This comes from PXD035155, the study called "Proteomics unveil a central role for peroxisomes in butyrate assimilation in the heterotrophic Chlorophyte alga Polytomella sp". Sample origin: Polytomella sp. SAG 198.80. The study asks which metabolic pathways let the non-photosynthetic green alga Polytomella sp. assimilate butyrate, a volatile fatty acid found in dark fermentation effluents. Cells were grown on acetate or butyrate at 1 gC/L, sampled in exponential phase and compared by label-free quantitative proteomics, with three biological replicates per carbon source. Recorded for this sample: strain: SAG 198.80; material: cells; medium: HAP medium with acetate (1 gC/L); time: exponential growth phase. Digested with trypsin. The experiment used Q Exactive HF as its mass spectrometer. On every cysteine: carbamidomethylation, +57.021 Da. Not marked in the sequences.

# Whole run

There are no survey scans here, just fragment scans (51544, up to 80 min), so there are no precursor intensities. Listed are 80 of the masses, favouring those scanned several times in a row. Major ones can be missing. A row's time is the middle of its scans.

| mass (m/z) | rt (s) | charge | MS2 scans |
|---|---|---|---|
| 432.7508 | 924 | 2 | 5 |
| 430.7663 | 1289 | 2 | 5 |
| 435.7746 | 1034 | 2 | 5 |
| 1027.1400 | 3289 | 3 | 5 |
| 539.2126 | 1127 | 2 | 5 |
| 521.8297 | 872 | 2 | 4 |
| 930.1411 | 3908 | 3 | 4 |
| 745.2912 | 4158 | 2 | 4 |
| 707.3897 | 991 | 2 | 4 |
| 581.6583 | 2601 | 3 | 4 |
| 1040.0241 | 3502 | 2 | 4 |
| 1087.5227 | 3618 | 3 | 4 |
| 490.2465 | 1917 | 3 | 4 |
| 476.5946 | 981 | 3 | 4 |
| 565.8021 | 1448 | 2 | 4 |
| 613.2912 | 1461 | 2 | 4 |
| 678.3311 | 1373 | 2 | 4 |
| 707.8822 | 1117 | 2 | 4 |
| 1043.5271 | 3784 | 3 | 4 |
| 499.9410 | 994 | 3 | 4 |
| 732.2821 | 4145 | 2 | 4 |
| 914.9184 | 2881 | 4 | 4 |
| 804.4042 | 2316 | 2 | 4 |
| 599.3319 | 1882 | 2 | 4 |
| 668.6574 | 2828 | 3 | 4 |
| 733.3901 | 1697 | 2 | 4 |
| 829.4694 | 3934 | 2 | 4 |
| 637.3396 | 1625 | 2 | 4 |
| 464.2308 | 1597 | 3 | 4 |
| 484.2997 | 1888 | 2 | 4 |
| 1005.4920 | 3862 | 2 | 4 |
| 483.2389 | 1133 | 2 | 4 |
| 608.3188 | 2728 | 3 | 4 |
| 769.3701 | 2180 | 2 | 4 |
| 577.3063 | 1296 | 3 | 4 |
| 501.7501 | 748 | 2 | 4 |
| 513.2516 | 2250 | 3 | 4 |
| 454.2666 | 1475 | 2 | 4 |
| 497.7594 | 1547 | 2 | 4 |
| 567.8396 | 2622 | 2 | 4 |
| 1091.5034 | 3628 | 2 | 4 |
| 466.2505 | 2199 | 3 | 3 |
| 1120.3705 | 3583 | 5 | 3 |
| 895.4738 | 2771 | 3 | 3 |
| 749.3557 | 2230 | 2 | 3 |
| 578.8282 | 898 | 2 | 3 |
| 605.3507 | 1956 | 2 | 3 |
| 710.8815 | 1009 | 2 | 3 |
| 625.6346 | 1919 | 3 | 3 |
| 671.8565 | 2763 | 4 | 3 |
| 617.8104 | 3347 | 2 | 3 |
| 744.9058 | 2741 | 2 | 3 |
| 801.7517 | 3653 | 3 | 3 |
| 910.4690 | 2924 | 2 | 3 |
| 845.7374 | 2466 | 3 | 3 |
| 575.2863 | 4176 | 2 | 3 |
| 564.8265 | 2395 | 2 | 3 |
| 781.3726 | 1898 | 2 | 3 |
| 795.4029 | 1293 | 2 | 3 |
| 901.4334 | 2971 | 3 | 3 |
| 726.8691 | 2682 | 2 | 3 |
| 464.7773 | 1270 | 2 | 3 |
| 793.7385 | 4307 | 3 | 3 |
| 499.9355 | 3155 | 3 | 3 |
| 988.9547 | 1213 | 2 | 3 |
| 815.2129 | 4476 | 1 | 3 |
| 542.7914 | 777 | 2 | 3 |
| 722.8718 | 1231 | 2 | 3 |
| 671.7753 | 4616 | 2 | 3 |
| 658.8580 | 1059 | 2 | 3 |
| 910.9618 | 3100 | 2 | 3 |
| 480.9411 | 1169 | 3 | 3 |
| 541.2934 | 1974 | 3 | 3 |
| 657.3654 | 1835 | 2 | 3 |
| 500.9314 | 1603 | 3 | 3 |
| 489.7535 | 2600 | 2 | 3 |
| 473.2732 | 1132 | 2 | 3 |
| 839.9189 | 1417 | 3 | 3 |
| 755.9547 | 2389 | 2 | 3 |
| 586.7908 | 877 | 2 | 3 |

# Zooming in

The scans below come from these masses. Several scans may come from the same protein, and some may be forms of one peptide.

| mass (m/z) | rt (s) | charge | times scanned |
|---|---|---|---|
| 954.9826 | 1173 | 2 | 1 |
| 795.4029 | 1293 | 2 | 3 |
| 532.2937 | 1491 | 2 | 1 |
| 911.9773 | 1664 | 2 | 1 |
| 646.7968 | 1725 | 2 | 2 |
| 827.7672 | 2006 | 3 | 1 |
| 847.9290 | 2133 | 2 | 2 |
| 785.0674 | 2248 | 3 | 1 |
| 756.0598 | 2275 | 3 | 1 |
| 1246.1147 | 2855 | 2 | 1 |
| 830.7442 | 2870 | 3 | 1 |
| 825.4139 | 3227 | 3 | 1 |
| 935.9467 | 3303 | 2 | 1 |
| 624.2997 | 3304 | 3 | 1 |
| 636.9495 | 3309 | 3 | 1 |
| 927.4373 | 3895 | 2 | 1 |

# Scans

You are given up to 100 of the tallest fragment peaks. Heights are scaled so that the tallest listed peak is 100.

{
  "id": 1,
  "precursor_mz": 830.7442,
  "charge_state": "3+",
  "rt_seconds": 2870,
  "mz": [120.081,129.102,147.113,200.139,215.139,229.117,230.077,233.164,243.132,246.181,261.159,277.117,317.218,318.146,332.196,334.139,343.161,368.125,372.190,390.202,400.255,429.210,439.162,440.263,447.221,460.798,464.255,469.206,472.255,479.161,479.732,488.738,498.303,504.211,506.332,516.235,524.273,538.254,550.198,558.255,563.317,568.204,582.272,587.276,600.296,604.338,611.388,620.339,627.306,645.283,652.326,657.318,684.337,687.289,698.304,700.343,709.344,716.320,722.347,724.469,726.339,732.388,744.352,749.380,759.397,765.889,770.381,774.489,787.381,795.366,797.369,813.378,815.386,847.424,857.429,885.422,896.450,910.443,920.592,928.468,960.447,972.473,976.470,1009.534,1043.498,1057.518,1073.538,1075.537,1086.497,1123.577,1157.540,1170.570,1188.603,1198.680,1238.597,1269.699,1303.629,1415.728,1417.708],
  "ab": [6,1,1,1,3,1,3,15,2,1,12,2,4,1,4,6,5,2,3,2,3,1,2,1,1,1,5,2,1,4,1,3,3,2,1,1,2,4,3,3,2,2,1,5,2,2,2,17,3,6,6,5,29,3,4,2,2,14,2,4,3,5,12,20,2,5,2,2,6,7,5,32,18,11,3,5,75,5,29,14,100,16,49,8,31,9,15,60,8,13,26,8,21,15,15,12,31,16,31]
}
Peak identities:
120.081  imm. F
129.102  y1-H2O+
147.113  y1+
229.117  internal-EV
230.077  internal-DN
233.164  a2+
246.181  y2+
261.159  b2+
277.117  internal-FE
317.218  y3+
318.146  internal-M(ox)AV
332.196  b3+
334.139  internal-FEG
343.161  internal-LDN
368.125  internal-GYM(ox)
372.190  internal-IFE-H2O
390.202  internal-IFE
400.255  y4-CH4SO+
429.210  internal-GKQD
439.162  internal-GYM(ox)A
447.221  y4-NH3+
464.255  y4+
479.732  b9-H2O++
488.738  b9++
563.317  y5-CH4SO+
604.338  b6+
620.339  y6-CH4SO+
627.306  y5+
652.326  b12++
684.337  y6+
700.343  b13-H2O++
709.344  b13++
749.380  y7-CH4SO+
765.889  b14++
795.366  y7-H2O+
813.378  y7+
847.424  b8+
896.450  y8-CH4SO+
960.447  y8+
976.470  b9+
1009.534  y9-CH4SO+
1057.518  b10-H2O+
1073.538  y9+
1075.537  b10+
1123.577  y10-CH4SO+
1188.603  b11+
1238.597  y11-CH4SO+
1303.629  b12+
1417.708  b13+
Best hit: FLASGKQDEVLDNIFEGYM(ox)AVK
Confidence: confident, 99%
Protein: Phosphate acetyltransferase (PPAR00522_LOCUS16379, A0A7S0VCB8, Polytomella parva)

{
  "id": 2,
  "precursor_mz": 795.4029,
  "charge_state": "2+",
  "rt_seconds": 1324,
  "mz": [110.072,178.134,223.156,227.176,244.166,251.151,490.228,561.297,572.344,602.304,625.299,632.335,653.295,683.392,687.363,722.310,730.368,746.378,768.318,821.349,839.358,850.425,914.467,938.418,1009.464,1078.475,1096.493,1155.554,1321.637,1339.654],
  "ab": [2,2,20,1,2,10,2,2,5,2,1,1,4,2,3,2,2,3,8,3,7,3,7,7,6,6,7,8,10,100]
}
Peak identities:
110.072  imm. H
223.156  a2+
244.166  y2+
251.151  b2+
490.228  internal-PSTGF
572.344  y6+
653.295  internal-PSTGFY
687.363  y7+
850.425  y8+
1155.554  y11+
1321.637  y13-H2O+
1339.654  y13+
Best hit: HIPSTGFYDAVASPK
Confidence: fairly confident, 90%
Protein: Phosphate acetyltransferase (PPAR00522_LOCUS16379, A0A7S0VCB8, Polytomella parva)

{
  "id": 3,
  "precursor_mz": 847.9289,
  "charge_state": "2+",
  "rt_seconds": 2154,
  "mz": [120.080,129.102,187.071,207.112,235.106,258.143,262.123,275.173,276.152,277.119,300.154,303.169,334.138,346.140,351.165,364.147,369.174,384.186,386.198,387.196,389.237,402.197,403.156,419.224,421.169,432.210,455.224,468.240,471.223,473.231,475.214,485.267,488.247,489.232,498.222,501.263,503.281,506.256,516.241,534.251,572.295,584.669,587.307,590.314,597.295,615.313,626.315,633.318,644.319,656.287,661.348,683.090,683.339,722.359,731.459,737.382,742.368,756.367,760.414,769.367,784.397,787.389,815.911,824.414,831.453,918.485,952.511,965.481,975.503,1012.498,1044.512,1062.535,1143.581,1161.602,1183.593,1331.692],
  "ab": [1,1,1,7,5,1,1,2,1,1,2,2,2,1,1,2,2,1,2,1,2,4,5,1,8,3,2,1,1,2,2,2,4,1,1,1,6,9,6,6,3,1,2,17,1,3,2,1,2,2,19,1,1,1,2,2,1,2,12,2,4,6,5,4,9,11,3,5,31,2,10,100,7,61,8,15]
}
Peak identities:
120.080  imm. F
129.102  y1-H2O+
187.071  internal-EG
207.112  a2+
235.106  b2+
258.143  y2-H2O+
276.152  y2+
277.119  internal-FE
300.154  internal-EGL
334.138  internal-FEG
346.140  b3-H2O+
364.147  b3+
386.198  internal-ASNL
389.237  y3+
403.156  b4-H2O+
421.169  b4+
485.267  y4-H2O+
503.281  y4+
506.256  a5+
516.241  b5-H2O+
534.251  b5+
572.295  y5-H2O+
590.314  y5+
615.313  b6-H2O+
633.318  b6+
644.319  y6-NH3+
661.348  y6+
722.359  y15-NH3++
760.414  y7+
831.453  y8+
918.485  y9+
975.503  y10+
1062.535  y11+
1143.581  y12-H2O+
1161.602  y12+
Best hit: SFEGLVSGSAVASNLEK
Confidence: confident, 99%
Protein: Phosphate acetyltransferase (PPAR00522_LOCUS16379, A0A7S0VCB8, Polytomella parva)

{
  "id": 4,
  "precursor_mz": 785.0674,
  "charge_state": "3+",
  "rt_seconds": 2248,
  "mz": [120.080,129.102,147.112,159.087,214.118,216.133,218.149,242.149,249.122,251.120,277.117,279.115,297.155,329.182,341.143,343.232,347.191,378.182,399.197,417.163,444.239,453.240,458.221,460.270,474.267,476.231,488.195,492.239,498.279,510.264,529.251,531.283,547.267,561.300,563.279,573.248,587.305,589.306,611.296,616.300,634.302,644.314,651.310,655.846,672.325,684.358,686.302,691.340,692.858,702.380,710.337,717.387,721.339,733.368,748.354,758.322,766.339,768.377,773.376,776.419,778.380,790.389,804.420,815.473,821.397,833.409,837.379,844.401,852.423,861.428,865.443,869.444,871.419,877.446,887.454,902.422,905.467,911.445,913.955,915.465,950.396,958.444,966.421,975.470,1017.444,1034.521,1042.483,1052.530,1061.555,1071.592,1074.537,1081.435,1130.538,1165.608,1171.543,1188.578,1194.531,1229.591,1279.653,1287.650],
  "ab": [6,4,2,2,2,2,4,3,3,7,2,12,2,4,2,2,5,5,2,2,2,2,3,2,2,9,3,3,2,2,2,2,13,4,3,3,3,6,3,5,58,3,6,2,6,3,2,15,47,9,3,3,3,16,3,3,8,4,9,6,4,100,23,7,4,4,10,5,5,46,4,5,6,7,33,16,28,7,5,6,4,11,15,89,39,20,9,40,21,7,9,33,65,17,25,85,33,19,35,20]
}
Peak identities:
120.080  imm. F
129.102  y1-H2O+
147.112  y1+
214.118  internal-VN
216.133  b2+
218.149  y2+
242.149  internal-AGI
249.122  internal-TF
277.117  internal-FE
329.182  y3-H2O+
347.191  y3+
453.240  b9++
458.221  y4-H2O+
476.231  y4+
492.239  b4+
547.267  y5+
563.279  b5+
616.300  b6-H2O+
634.302  y6+
691.340  b7+
733.368  y7+
790.389  y8+
804.420  b8+
844.401  y9-NH3+
861.428  y9+
887.454  b9-H2O+
905.467  b9+
958.444  y10-NH3+
975.470  y10+
1034.521  b10-H2O+
1052.530  b10+
1074.537  y11+
1165.608  b11+
1171.543  y13-NH3+
1188.578  y13+
1279.653  b13+
Best hit: SKFEAAGITFIGGVNAGVSAEEAK
Confidence: confident, 99%
Protein: Phosphate acetyltransferase (PPAR00522_LOCUS16379, A0A7S0VCB8, Polytomella parva)

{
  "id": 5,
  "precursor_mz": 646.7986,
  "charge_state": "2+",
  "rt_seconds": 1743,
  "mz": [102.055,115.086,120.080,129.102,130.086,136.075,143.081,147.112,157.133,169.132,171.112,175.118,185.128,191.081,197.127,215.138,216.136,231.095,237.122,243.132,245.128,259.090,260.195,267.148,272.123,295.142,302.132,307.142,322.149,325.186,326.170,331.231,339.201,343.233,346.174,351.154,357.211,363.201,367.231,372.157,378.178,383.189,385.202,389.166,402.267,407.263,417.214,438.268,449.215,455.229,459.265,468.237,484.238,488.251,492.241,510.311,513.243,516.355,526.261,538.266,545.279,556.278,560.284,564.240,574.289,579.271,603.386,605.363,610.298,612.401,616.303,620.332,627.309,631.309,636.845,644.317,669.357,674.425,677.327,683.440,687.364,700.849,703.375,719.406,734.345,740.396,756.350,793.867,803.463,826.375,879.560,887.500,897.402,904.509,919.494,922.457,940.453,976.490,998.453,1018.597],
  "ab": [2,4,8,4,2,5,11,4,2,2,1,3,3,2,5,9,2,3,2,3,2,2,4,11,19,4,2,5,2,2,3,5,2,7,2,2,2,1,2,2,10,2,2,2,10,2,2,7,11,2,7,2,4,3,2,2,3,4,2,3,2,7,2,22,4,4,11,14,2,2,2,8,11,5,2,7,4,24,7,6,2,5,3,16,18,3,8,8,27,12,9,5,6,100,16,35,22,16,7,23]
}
Peak identities:
120.080  imm. F
129.102  y1-H2O+
130.086  y1-NH3+
136.075  imm. Y
147.112  y1+
267.148  a2+
295.142  b2+
307.142  y2+
378.178  y3+
449.215  y4+
564.240  y5+
677.327  y6+
734.345  y7+
826.375  b7-H2O+
897.402  y8+
998.453  y9+
Best hit: FFTYGIN(deam)AACK
Confidence: confident, 99%
Protein: Phosphate acetyltransferase (PPAR00522_LOCUS16379, A0A7S0VCB8, Polytomella parva)

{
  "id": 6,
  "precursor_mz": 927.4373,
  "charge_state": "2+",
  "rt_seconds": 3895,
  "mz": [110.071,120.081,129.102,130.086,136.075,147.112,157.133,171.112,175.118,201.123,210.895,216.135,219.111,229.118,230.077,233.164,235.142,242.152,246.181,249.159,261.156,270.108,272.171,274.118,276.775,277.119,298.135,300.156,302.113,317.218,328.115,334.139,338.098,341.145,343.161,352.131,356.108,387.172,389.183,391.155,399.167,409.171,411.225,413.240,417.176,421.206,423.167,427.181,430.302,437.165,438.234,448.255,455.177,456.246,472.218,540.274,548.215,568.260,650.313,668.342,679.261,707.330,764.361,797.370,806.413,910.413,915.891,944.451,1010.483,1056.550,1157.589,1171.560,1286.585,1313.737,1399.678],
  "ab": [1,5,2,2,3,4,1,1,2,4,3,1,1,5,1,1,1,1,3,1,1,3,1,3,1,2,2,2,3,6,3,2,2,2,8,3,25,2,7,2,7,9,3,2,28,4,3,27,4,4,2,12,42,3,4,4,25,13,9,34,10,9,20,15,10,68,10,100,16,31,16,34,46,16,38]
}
Against scan 1, the neutral mass is about 636.35 Da lighter. Shared peaks include scan 1's y1+, y2+ and y3+.
Peak identities:
120.081  imm. F
129.102  y1-H2O+
130.086  y1-NH3+
136.075  imm. Y
147.112  y1+
171.112  internal-AV
201.123  internal-EV-CO
229.118  internal-EV
230.077  internal-DN
246.181  y2+
277.119  internal-FE
317.218  y3+
328.115  a3+
334.139  internal-FEG
338.098  b3-H2O+
343.161  internal-LDN
352.131  internal-GYM
356.108  b3+
423.167  internal-GYMA
427.181  a4+
437.165  b4-H2O+
448.255  y4+
455.177  b4+
456.246  internal-LDNI
568.260  b5+
668.342  y6+
910.413  b8+
944.451  y8+
1399.678  y12+
Best hit: (pyro)-QDEVLDNIFEGYMAVK
Confidence: confident, 99%
Protein: Phosphate acetyltransferase (PPAR00522_LOCUS16379, A0A7S0VCB8, Polytomella parva)

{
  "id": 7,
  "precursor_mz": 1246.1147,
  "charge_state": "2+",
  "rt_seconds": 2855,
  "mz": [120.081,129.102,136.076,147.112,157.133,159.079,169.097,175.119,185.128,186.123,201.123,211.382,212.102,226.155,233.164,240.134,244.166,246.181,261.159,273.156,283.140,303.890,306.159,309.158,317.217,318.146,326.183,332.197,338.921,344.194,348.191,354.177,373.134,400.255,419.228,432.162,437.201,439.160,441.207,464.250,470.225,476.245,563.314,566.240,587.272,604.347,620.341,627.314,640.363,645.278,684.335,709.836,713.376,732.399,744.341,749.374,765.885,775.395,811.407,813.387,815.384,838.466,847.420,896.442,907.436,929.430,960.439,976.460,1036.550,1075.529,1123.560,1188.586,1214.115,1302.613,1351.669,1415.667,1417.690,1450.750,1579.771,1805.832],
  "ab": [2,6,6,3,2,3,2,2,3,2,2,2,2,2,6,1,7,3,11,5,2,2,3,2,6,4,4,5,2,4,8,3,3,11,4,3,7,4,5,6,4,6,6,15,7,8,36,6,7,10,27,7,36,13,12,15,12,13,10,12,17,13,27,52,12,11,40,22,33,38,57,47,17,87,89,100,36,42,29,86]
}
Peak identities:
120.081  imm. F
129.102  y1-H2O+
136.076  imm. Y
147.112  y1+
233.164  a2+
246.181  y2+
261.159  b2+
273.156  internal-SGK
317.217  y3+
318.146  internal-M(ox)AV
332.197  b3+
344.194  internal-ASGK
373.134  internal-QDE
400.255  y4-CH4SO+
419.228  b4+
439.160  internal-GYM(ox)A
464.250  y4+
476.245  b5+
563.314  y5-CH4SO+
604.347  b6+
620.341  y6-CH4SO+
627.314  y5+
684.335  y6+
732.399  b7+
749.374  y13-NH3++
765.885  b14++
813.387  y7+
847.420  b8+
896.442  y8-CH4SO+
960.439  y8+
976.460  b9+
1075.529  b10+
1302.613  y11+
1415.667  y12+
1417.690  b13+
1450.750  y13-CH4SO+
Best hit: FLASGKQDEVLDNIFEGYM(ox)AVK picked at isotope +1
Confidence: confident, 99%
Protein: Phosphate acetyltransferase (PPAR00522_LOCUS16379, A0A7S0VCB8, Polytomella parva)

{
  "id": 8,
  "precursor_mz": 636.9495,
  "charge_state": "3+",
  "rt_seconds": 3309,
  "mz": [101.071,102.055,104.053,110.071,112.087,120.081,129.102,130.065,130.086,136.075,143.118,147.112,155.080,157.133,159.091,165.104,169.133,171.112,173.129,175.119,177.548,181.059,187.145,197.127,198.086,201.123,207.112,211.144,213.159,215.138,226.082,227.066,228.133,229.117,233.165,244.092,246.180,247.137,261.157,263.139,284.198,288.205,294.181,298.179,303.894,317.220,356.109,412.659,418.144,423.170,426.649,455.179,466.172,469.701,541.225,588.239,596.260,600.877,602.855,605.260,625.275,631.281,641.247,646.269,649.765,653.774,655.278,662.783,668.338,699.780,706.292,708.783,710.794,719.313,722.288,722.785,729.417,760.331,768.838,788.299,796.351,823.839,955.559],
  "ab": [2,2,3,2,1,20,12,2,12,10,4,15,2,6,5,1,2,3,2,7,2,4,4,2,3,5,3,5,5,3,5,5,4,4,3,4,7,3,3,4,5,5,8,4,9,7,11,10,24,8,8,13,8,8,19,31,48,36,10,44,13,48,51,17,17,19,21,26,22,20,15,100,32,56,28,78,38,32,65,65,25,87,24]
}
Relative to scan 6, the neutral mass is about 54.97 Da heavier. The peaks in common include that scan's y1+, y2+, y3+ and y6+.
Peak identities:
101.071  a1+
102.055  imm. E
104.053  imm. M
120.081  imm. F
129.102  y1-H2O+
130.086  y1-NH3+
136.075  imm. Y
147.112  y1+
226.082  b2-H2O+
227.066  b2-NH3+
244.092  b2+
246.180  y2+
317.220  y3+
356.109  b3-NH3+
423.170  internal-GYMA
455.179  b4-NH3+
596.260  y10-H2O++
605.260  y10++
631.281  precursor-NH3+++
653.774  y11-H2O++
662.783  y11++
668.338  y6+
719.313  y12++
760.331  y13-NH3++
796.351  b7-H2O+
Best hit: QDEVLDNIFEGYMAVK, carrying a calcium ion in place of two protons (+37.947 Da) at an undetermined site
Confidence: fairly confident, 90%
Protein: Phosphate acetyltransferase (PPAR00522_LOCUS16379, A0A7S0VCB8, Polytomella parva)

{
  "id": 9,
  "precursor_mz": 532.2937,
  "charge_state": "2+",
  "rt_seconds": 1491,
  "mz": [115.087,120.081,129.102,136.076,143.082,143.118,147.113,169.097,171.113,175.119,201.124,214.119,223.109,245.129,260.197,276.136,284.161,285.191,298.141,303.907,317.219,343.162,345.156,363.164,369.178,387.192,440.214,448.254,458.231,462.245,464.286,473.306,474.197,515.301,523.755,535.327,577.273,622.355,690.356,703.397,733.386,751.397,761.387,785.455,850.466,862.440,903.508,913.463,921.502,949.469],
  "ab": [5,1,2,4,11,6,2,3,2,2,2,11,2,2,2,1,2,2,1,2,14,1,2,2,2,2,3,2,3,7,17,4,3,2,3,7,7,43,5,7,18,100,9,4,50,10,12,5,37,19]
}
Peak identities:
115.087  a2+
120.081  imm. F
129.102  y1-H2O+
143.082  b2+
143.118  internal-AV-CO
147.113  y1+
171.113  internal-AV
214.119  b3+
260.197  y2+
276.136  internal-AFG
317.219  y3+
363.164  internal-SAFG
464.286  y4+
535.327  y5+
622.355  y6+
733.386  y7-H2O+
751.397  y7+
850.466  y8+
921.502  y9+
Best hit: AAAVESAFGLK
Confidence: confident, 99%
Protein: Phosphate acetyltransferase (PPAR00522_LOCUS16379, A0A7S0VCB8, Polytomella parva)

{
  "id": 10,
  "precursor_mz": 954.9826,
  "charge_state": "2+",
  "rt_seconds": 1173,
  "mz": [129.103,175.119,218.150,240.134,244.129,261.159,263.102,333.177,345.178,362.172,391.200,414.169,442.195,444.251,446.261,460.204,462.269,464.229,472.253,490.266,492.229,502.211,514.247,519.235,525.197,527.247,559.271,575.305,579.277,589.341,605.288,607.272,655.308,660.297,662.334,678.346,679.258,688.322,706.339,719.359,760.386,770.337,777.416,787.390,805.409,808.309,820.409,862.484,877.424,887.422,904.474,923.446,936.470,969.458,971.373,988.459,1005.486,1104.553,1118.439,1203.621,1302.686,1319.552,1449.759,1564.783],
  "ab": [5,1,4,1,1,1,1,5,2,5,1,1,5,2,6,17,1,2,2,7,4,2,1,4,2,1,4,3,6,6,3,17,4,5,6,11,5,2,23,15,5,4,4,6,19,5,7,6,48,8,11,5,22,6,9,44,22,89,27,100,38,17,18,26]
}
Peak identities:
129.103  y1-H2O+
218.150  y2+
244.129  internal-KD
263.102  internal-DF
333.177  y3+
345.178  b3+
362.172  internal-DFV
391.200  internal-KDF
442.195  b4-H2O+
446.261  y4+
460.204  b4+
490.266  internal-KDFV
575.305  y5+
579.277  a5+
607.272  b5+
662.334  y6+
678.346  a6+
706.339  b6+
719.359  y7+
777.416  a7+
805.409  b7+
820.409  y8+
877.424  y9+
904.474  b8+
988.459  y10-NH3+
1005.486  y10+
1104.553  y11+
1203.621  y12+
1302.686  y13+
1449.759  y14+
1564.783  y15+
Best hit: SEKDFVVVQGTGSEIDAK
Confidence: confident, 99%
Protein: Phosphate acetyltransferase (PPAR00522_LOCUS16379, A0A7S0VCB8, Polytomella parva)

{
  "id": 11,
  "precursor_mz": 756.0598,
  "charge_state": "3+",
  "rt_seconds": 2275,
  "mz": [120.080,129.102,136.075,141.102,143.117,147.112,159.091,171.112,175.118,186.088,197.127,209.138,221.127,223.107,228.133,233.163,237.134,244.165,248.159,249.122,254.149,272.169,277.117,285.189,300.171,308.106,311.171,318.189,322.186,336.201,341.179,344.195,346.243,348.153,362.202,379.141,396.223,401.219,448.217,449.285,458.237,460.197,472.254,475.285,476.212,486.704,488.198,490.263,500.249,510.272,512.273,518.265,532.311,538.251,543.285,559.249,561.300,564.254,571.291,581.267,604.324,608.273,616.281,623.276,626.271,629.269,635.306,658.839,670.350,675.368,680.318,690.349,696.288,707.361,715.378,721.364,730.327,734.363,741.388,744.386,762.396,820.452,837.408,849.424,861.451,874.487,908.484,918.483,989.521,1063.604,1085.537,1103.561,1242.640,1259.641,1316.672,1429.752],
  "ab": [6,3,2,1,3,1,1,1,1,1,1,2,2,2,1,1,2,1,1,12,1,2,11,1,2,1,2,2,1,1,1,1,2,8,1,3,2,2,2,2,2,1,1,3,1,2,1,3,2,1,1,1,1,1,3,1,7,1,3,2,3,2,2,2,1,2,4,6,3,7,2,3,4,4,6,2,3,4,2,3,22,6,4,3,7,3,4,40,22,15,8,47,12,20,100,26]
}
Peak identities:
120.080  imm. F
129.102  y1-H2O+
143.117  internal-GI-CO
147.112  y1+
171.112  internal-GI
186.088  internal-NA
228.133  internal-IGG
249.122  a2+
277.117  b2+
344.195  internal-ITF-H2O
346.243  y3+
348.153  b3+
362.202  internal-ITF
448.217  a5+
475.285  y4+
476.212  b5+
543.285  y11-H2O++
604.324  y5+
658.839  y14++
675.368  y6+
715.378  y15++
744.386  y7-H2O+
762.396  y7+
837.408  b8+
918.483  y9+
989.521  y10+
1103.561  y11+
1259.641  y13+
1316.672  y14+
1429.752  y15+
Best hit: FEAAGITFIGGVNAGVSAEEAKK
Confidence: confident, 99%
Protein: Phosphate acetyltransferase (PPAR00522_LOCUS16379, A0A7S0VCB8, Polytomella parva)

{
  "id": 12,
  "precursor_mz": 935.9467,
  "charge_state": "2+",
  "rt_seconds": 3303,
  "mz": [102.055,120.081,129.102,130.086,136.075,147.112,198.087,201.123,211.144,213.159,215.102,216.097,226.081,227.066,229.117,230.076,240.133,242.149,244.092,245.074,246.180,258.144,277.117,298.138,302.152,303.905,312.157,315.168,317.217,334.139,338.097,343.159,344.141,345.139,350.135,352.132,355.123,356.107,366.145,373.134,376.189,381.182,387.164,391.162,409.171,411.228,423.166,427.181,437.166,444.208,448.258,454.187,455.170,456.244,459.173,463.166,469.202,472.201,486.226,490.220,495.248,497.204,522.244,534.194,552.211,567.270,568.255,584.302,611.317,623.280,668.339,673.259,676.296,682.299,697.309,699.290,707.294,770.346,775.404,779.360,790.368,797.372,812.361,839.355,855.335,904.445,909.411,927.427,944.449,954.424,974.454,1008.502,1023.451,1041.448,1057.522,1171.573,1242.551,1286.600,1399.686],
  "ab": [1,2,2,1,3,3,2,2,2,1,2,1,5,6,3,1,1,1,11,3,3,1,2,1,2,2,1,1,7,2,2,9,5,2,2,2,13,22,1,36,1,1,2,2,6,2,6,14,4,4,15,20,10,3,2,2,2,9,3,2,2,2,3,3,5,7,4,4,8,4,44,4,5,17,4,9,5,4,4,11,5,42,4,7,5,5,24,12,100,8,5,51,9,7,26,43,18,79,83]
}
Relative to scan 6, the neutral mass is about 17.02 Da heavier. Recurring here: scan 6's y1+, y2+, y3+, y4+, y6+, y8+ and y12+. Shifted by that mass: scan 6's b3+ to 373.134, b4+ to 472.201, b8+ to 927.427.
Peak identities:
102.055  imm. E
120.081  imm. F
129.102  y1-H2O+
130.086  y1-NH3+
136.075  imm. Y
147.112  y1+
201.123  internal-EV-CO
213.159  internal-VL
216.097  a2+
226.081  b2-H2O+
227.066  b2-NH3+
229.117  internal-EV
230.076  internal-DN
244.092  b2+
245.074  internal-DE
246.180  y2+
277.117  internal-FE
302.152  internal-MAV
317.217  y3+
334.139  internal-FEG
343.159  internal-LDN
344.141  internal-DEV
345.139  a3+
350.135  internal-EGY
352.132  internal-GYM
355.123  b3-H2O+
356.107  b3-NH3+
366.145  internal-YMA
373.134  b3+
423.166  internal-GYMA
444.208  a4+
448.258  y4+
454.187  b4-H2O+
455.170  b4-NH3+
456.244  internal-LDNI
472.201  b4+
497.204  internal-FEGY
567.270  b5-H2O+
568.255  b5-NH3+
611.317  y5+
668.339  y6+
682.299  b6-H2O+
797.372  y7+
927.427  b8+
944.449  y8+
1057.522  y9+
1171.573  y10+
1242.551  b11-H2O+
1286.600  y11+
1399.686  y12+
Best hit: QDEVLDNIFEGYMAVK
Confidence: confident, 99%
Protein: Phosphate acetyltransferase (PPAR00522_LOCUS16379, A0A7S0VCB8, Polytomella parva)

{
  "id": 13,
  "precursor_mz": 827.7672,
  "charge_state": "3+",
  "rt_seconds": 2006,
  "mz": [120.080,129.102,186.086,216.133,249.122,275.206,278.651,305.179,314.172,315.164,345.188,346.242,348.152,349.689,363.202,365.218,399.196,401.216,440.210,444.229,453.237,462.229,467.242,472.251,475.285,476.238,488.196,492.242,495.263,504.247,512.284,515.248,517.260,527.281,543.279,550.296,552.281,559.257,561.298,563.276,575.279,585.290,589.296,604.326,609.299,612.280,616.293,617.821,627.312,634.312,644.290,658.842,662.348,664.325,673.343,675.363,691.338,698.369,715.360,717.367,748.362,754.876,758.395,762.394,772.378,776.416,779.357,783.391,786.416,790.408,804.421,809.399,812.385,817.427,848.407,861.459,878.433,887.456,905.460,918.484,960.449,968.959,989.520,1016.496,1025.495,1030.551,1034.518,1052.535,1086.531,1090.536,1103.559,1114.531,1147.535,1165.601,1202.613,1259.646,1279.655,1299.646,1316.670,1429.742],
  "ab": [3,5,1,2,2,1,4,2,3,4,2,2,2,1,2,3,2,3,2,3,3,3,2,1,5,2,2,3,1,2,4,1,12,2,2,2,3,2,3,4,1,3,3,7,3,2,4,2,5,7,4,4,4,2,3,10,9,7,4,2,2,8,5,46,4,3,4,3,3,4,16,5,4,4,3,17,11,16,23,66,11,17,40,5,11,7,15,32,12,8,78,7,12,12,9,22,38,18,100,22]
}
Compared with scan 4, the neutral mass is about 128.10 Da heavier. The peaks in common include scan 4's b5+, b7+, b8+, b9+, b9++, b10+, b11+ and b13+. Moved by the same mass: that scan's y1+ to 275.206 (y2+ here), y2+ to 346.242 (y3+ here), y3+ to 475.285 (y4+ here), y4+ to 604.326 (y5+ here), y5+ to 675.363 (y6+ here).
Peak identities:
120.080  imm. F
129.102  y1-H2O+
186.086  internal-NA
216.133  b2+
249.122  internal-TF
275.206  y2+
315.164  internal-AGVS
345.188  b3-H2O+
346.242  y3+
348.152  internal-FEA
363.202  b3+
444.229  b9-H2O++
453.237  b9++
475.285  y4+
492.242  b4+
495.263  y10++
543.279  y11-H2O++
552.281  y11++
563.276  b5+
604.326  y5+
634.312  b6+
658.842  y14++
675.363  y6+
691.338  b7+
762.394  y7+
786.416  b8-H2O+
804.421  b8+
861.459  y8+
887.456  b9-H2O+
905.460  b9+
918.484  y9+
989.520  y10+
1034.518  b10-H2O+
1052.535  b10+
1086.531  y11-NH3+
1103.559  y11+
1165.601  b11+
1202.613  y12+
1259.646  y13+
1279.655  b13+
1299.646  y14-NH3+
1316.670  y14+
1429.742  y15+
Best hit: SKFEAAGITFIGGVNAGVSAEEAKK
Confidence: confident, 99%
Protein: Phosphate acetyltransferase (PPAR00522_LOCUS16379, A0A7S0VCB8, Polytomella parva)

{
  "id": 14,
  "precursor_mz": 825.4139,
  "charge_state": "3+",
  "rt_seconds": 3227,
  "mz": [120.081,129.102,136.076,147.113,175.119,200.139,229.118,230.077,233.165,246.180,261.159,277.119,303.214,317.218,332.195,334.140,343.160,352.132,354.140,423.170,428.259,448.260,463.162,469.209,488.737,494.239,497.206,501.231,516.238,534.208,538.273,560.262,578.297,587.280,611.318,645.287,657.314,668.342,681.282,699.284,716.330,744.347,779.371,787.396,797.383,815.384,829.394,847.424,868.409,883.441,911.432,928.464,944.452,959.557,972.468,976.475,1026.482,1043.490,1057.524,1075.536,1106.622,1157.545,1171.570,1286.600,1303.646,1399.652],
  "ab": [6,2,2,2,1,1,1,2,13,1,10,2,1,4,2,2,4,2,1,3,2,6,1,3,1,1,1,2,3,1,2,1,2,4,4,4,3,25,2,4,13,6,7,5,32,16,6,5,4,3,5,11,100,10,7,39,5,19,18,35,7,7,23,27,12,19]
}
Compared with scan 1, this peptide measures about 15.99 Da lighter. The peaks in common include that scan's b8+, b9+, b9++, b10+, b12+, y1+, y2+ and y3+. Shifted by that mass: scan 1's y4+ to 448.260, y5+ to 611.318, y6+ to 668.342, y7+ to 797.383, y8+ to 944.452.
Peak identities:
120.081  imm. F
129.102  y1-H2O+
136.076  imm. Y
147.113  y1+
229.118  internal-EV
230.077  internal-DN
233.165  a2+
246.180  y2+
261.159  b2+
277.119  internal-FE
317.218  y3+
332.195  b3+
334.140  internal-FEG
343.160  internal-LDN
352.132  internal-GYM
423.170  internal-GYMA
448.260  y4+
488.737  b9++
501.231  internal-KQDE
538.273  b10++
611.318  y5+
668.342  y6+
779.371  y7-H2O+
797.383  y7+
847.424  b8+
944.452  y8+
976.475  b9+
1057.524  y9+
1075.536  b10+
1171.570  y10+
1286.600  y11+
1303.646  b12+
Best hit: FLASGKQDEVLDNIFEGYMAVK
Confidence: confident, 99%
Protein: Phosphate acetyltransferase (PPAR00522_LOCUS16379, A0A7S0VCB8, Polytomella parva)

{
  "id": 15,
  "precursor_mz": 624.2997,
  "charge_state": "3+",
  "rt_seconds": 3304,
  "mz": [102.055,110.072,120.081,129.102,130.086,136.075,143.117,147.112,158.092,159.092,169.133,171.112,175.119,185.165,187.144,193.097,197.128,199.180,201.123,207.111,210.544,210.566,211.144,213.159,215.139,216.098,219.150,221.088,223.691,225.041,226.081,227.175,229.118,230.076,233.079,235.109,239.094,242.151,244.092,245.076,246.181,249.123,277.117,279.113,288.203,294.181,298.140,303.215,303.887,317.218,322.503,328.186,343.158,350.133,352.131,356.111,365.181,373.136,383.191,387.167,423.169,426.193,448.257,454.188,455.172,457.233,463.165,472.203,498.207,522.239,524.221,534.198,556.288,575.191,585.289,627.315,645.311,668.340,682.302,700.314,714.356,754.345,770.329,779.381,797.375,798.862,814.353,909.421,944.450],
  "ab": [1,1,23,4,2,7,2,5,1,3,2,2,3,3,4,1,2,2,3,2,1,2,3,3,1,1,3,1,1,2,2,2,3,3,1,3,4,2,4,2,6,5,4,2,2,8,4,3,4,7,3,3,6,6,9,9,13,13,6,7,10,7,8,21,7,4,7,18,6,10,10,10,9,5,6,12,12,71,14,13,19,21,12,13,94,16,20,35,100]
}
The same neutral mass as scan 12, at another charge and at about the same time. Recurring here: that scan's b4+, y1+, y2+, y3+, y4+, y6+, y7+ and y8+.
Peak identities:
102.055  imm. E
120.081  imm. F
129.102  y1-H2O+
130.086  y1-NH3+
136.075  imm. Y
143.117  internal-AV-CO
147.112  y1+
171.112  internal-AV
185.165  internal-VL-CO
201.123  internal-EV-CO
213.159  internal-VL
216.098  a2+
226.081  b2-H2O+
229.118  internal-EV
230.076  internal-DN
244.092  b2+
245.076  internal-DE
246.181  y2+
249.123  internal-FE-CO
277.117  internal-FE
317.218  y3+
328.186  internal-VLD
343.158  internal-LDN
350.133  internal-EGY
352.131  internal-GYM
356.111  b3-NH3+
373.136  b3+
423.169  internal-GYMA
448.257  y4+
454.188  b4-H2O+
455.172  b4-NH3+
472.203  b4+
585.289  b5+
668.340  y6+
682.302  b6-H2O+
700.314  b6+
779.381  y7-H2O+
797.375  y7+
814.353  b7+
909.421  b8-H2O+
944.450  y8+
Best hit: QDEVLDNIFEGYMAVK
Confidence: confident, 99%
Protein: Phosphate acetyltransferase (PPAR00522_LOCUS16379, A0A7S0VCB8, Polytomella parva)

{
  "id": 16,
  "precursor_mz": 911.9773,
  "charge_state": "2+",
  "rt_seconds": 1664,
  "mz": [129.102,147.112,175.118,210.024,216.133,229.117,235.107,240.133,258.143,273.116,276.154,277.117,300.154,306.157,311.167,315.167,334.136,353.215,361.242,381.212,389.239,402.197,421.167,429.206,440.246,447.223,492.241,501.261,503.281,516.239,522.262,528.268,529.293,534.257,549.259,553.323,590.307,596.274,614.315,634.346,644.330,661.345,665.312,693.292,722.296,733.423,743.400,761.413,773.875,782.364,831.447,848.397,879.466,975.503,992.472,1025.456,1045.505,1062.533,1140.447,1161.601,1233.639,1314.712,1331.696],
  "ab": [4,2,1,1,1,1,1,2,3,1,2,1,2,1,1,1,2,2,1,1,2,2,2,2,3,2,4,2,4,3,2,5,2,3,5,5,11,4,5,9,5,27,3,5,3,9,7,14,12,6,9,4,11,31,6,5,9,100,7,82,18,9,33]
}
Against scan 3, the neutral mass is about 128.10 Da heavier. Recurring here: scan 3's y3+, y4+, y5+, y6+, y8+, y10+, y11+ and y12+. Moved by the same mass: that scan's b3+ to 492.241 (b4+ here), b4+ to 549.259 (b5+ here), b6+ to 761.413 (b7+ here).
Peak identities:
129.102  y1-H2O+
147.112  y1+
216.133  b2+
235.107  internal-SF
258.143  y2-H2O+
273.116  internal-ASN
276.154  y2+
277.117  internal-FE
300.154  internal-EGL
334.136  internal-FEG
389.239  y3+
421.167  internal-SFEG
447.223  internal-FEGL
492.241  b4+
503.281  y4+
549.259  b5+
590.307  y5+
644.330  b6-H2O+
661.345  y6+
733.423  a7+
743.400  b7-H2O+
761.413  b7+
831.447  y8+
975.503  y10+
1045.505  y11-NH3+
1062.533  y11+
1161.601  y12+
1233.639  b13+
1331.696  y14+
Best hit: KSFEGLVSGSAVASNLEK
Confidence: confident, 99%
Protein: Phosphate acetyltransferase (PPAR00522_LOCUS16379, A0A7S0VCB8, Polytomella parva)

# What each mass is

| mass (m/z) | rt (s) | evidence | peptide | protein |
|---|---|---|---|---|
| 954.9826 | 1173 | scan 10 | SEKDFVVVQGTGSEIDAK | Phosphate acetyltransferase (A0A7S0VCB8) |
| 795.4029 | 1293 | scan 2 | HIPSTGFYDAVASPK | Phosphate acetyltransferase (A0A7S0VCB8) |
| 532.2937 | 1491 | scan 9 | AAAVESAFGLK | Phosphate acetyltransferase (A0A7S0VCB8) |
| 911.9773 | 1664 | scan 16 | KSFEGLVSGSAVASNLEK | Phosphate acetyltransferase (A0A7S0VCB8) |
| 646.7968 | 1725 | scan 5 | FFTYGIN(deam)AACK | Phosphate acetyltransferase (A0A7S0VCB8) |
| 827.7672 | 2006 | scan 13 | SKFEAAGITFIGGVNAGVSAEEAKK | Phosphate acetyltransferase (A0A7S0VCB8) |
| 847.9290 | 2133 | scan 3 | SFEGLVSGSAVASNLEK | Phosphate acetyltransferase (A0A7S0VCB8) |
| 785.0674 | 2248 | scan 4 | SKFEAAGITFIGGVNAGVSAEEAK | Phosphate acetyltransferase (A0A7S0VCB8) |
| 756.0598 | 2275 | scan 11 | FEAAGITFIGGVNAGVSAEEAKK | Phosphate acetyltransferase (A0A7S0VCB8) |
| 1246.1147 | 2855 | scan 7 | FLASGKQDEVLDNIFEGYM(ox)AVK picked at isotope +1 | Phosphate acetyltransferase (A0A7S0VCB8) |
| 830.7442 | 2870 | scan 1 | FLASGKQDEVLDNIFEGYM(ox)AVK | Phosphate acetyltransferase (A0A7S0VCB8) |
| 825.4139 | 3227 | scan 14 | FLASGKQDEVLDNIFEGYMAVK | Phosphate acetyltransferase (A0A7S0VCB8) |
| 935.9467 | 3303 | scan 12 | QDEVLDNIFEGYMAVK | Phosphate acetyltransferase (A0A7S0VCB8) |
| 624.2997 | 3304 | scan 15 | QDEVLDNIFEGYMAVK | Phosphate acetyltransferase (A0A7S0VCB8) |
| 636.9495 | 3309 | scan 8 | QDEVLDNIFEGYMAVK plus a calcium ion in place of two protons (+37.947 Da), site not determined | Phosphate acetyltransferase (A0A7S0VCB8) |
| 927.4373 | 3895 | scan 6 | (pyro)-QDEVLDNIFEGYMAVK | Phosphate acetyltransferase (A0A7S0VCB8) |

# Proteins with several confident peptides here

- Scans 1, 2, 3, 4, 5, 6, 7, 8, 9, 10, 11, 12, 13, 14, 15 and 16: 11 peptides of Phosphate acetyltransferase (PPAR00522_LOCUS16379, A0A7S0VCB8, Polytomella parva). These scans cover residues 65-90, 102-141, 200-241 and 254-264 of its 583 residues.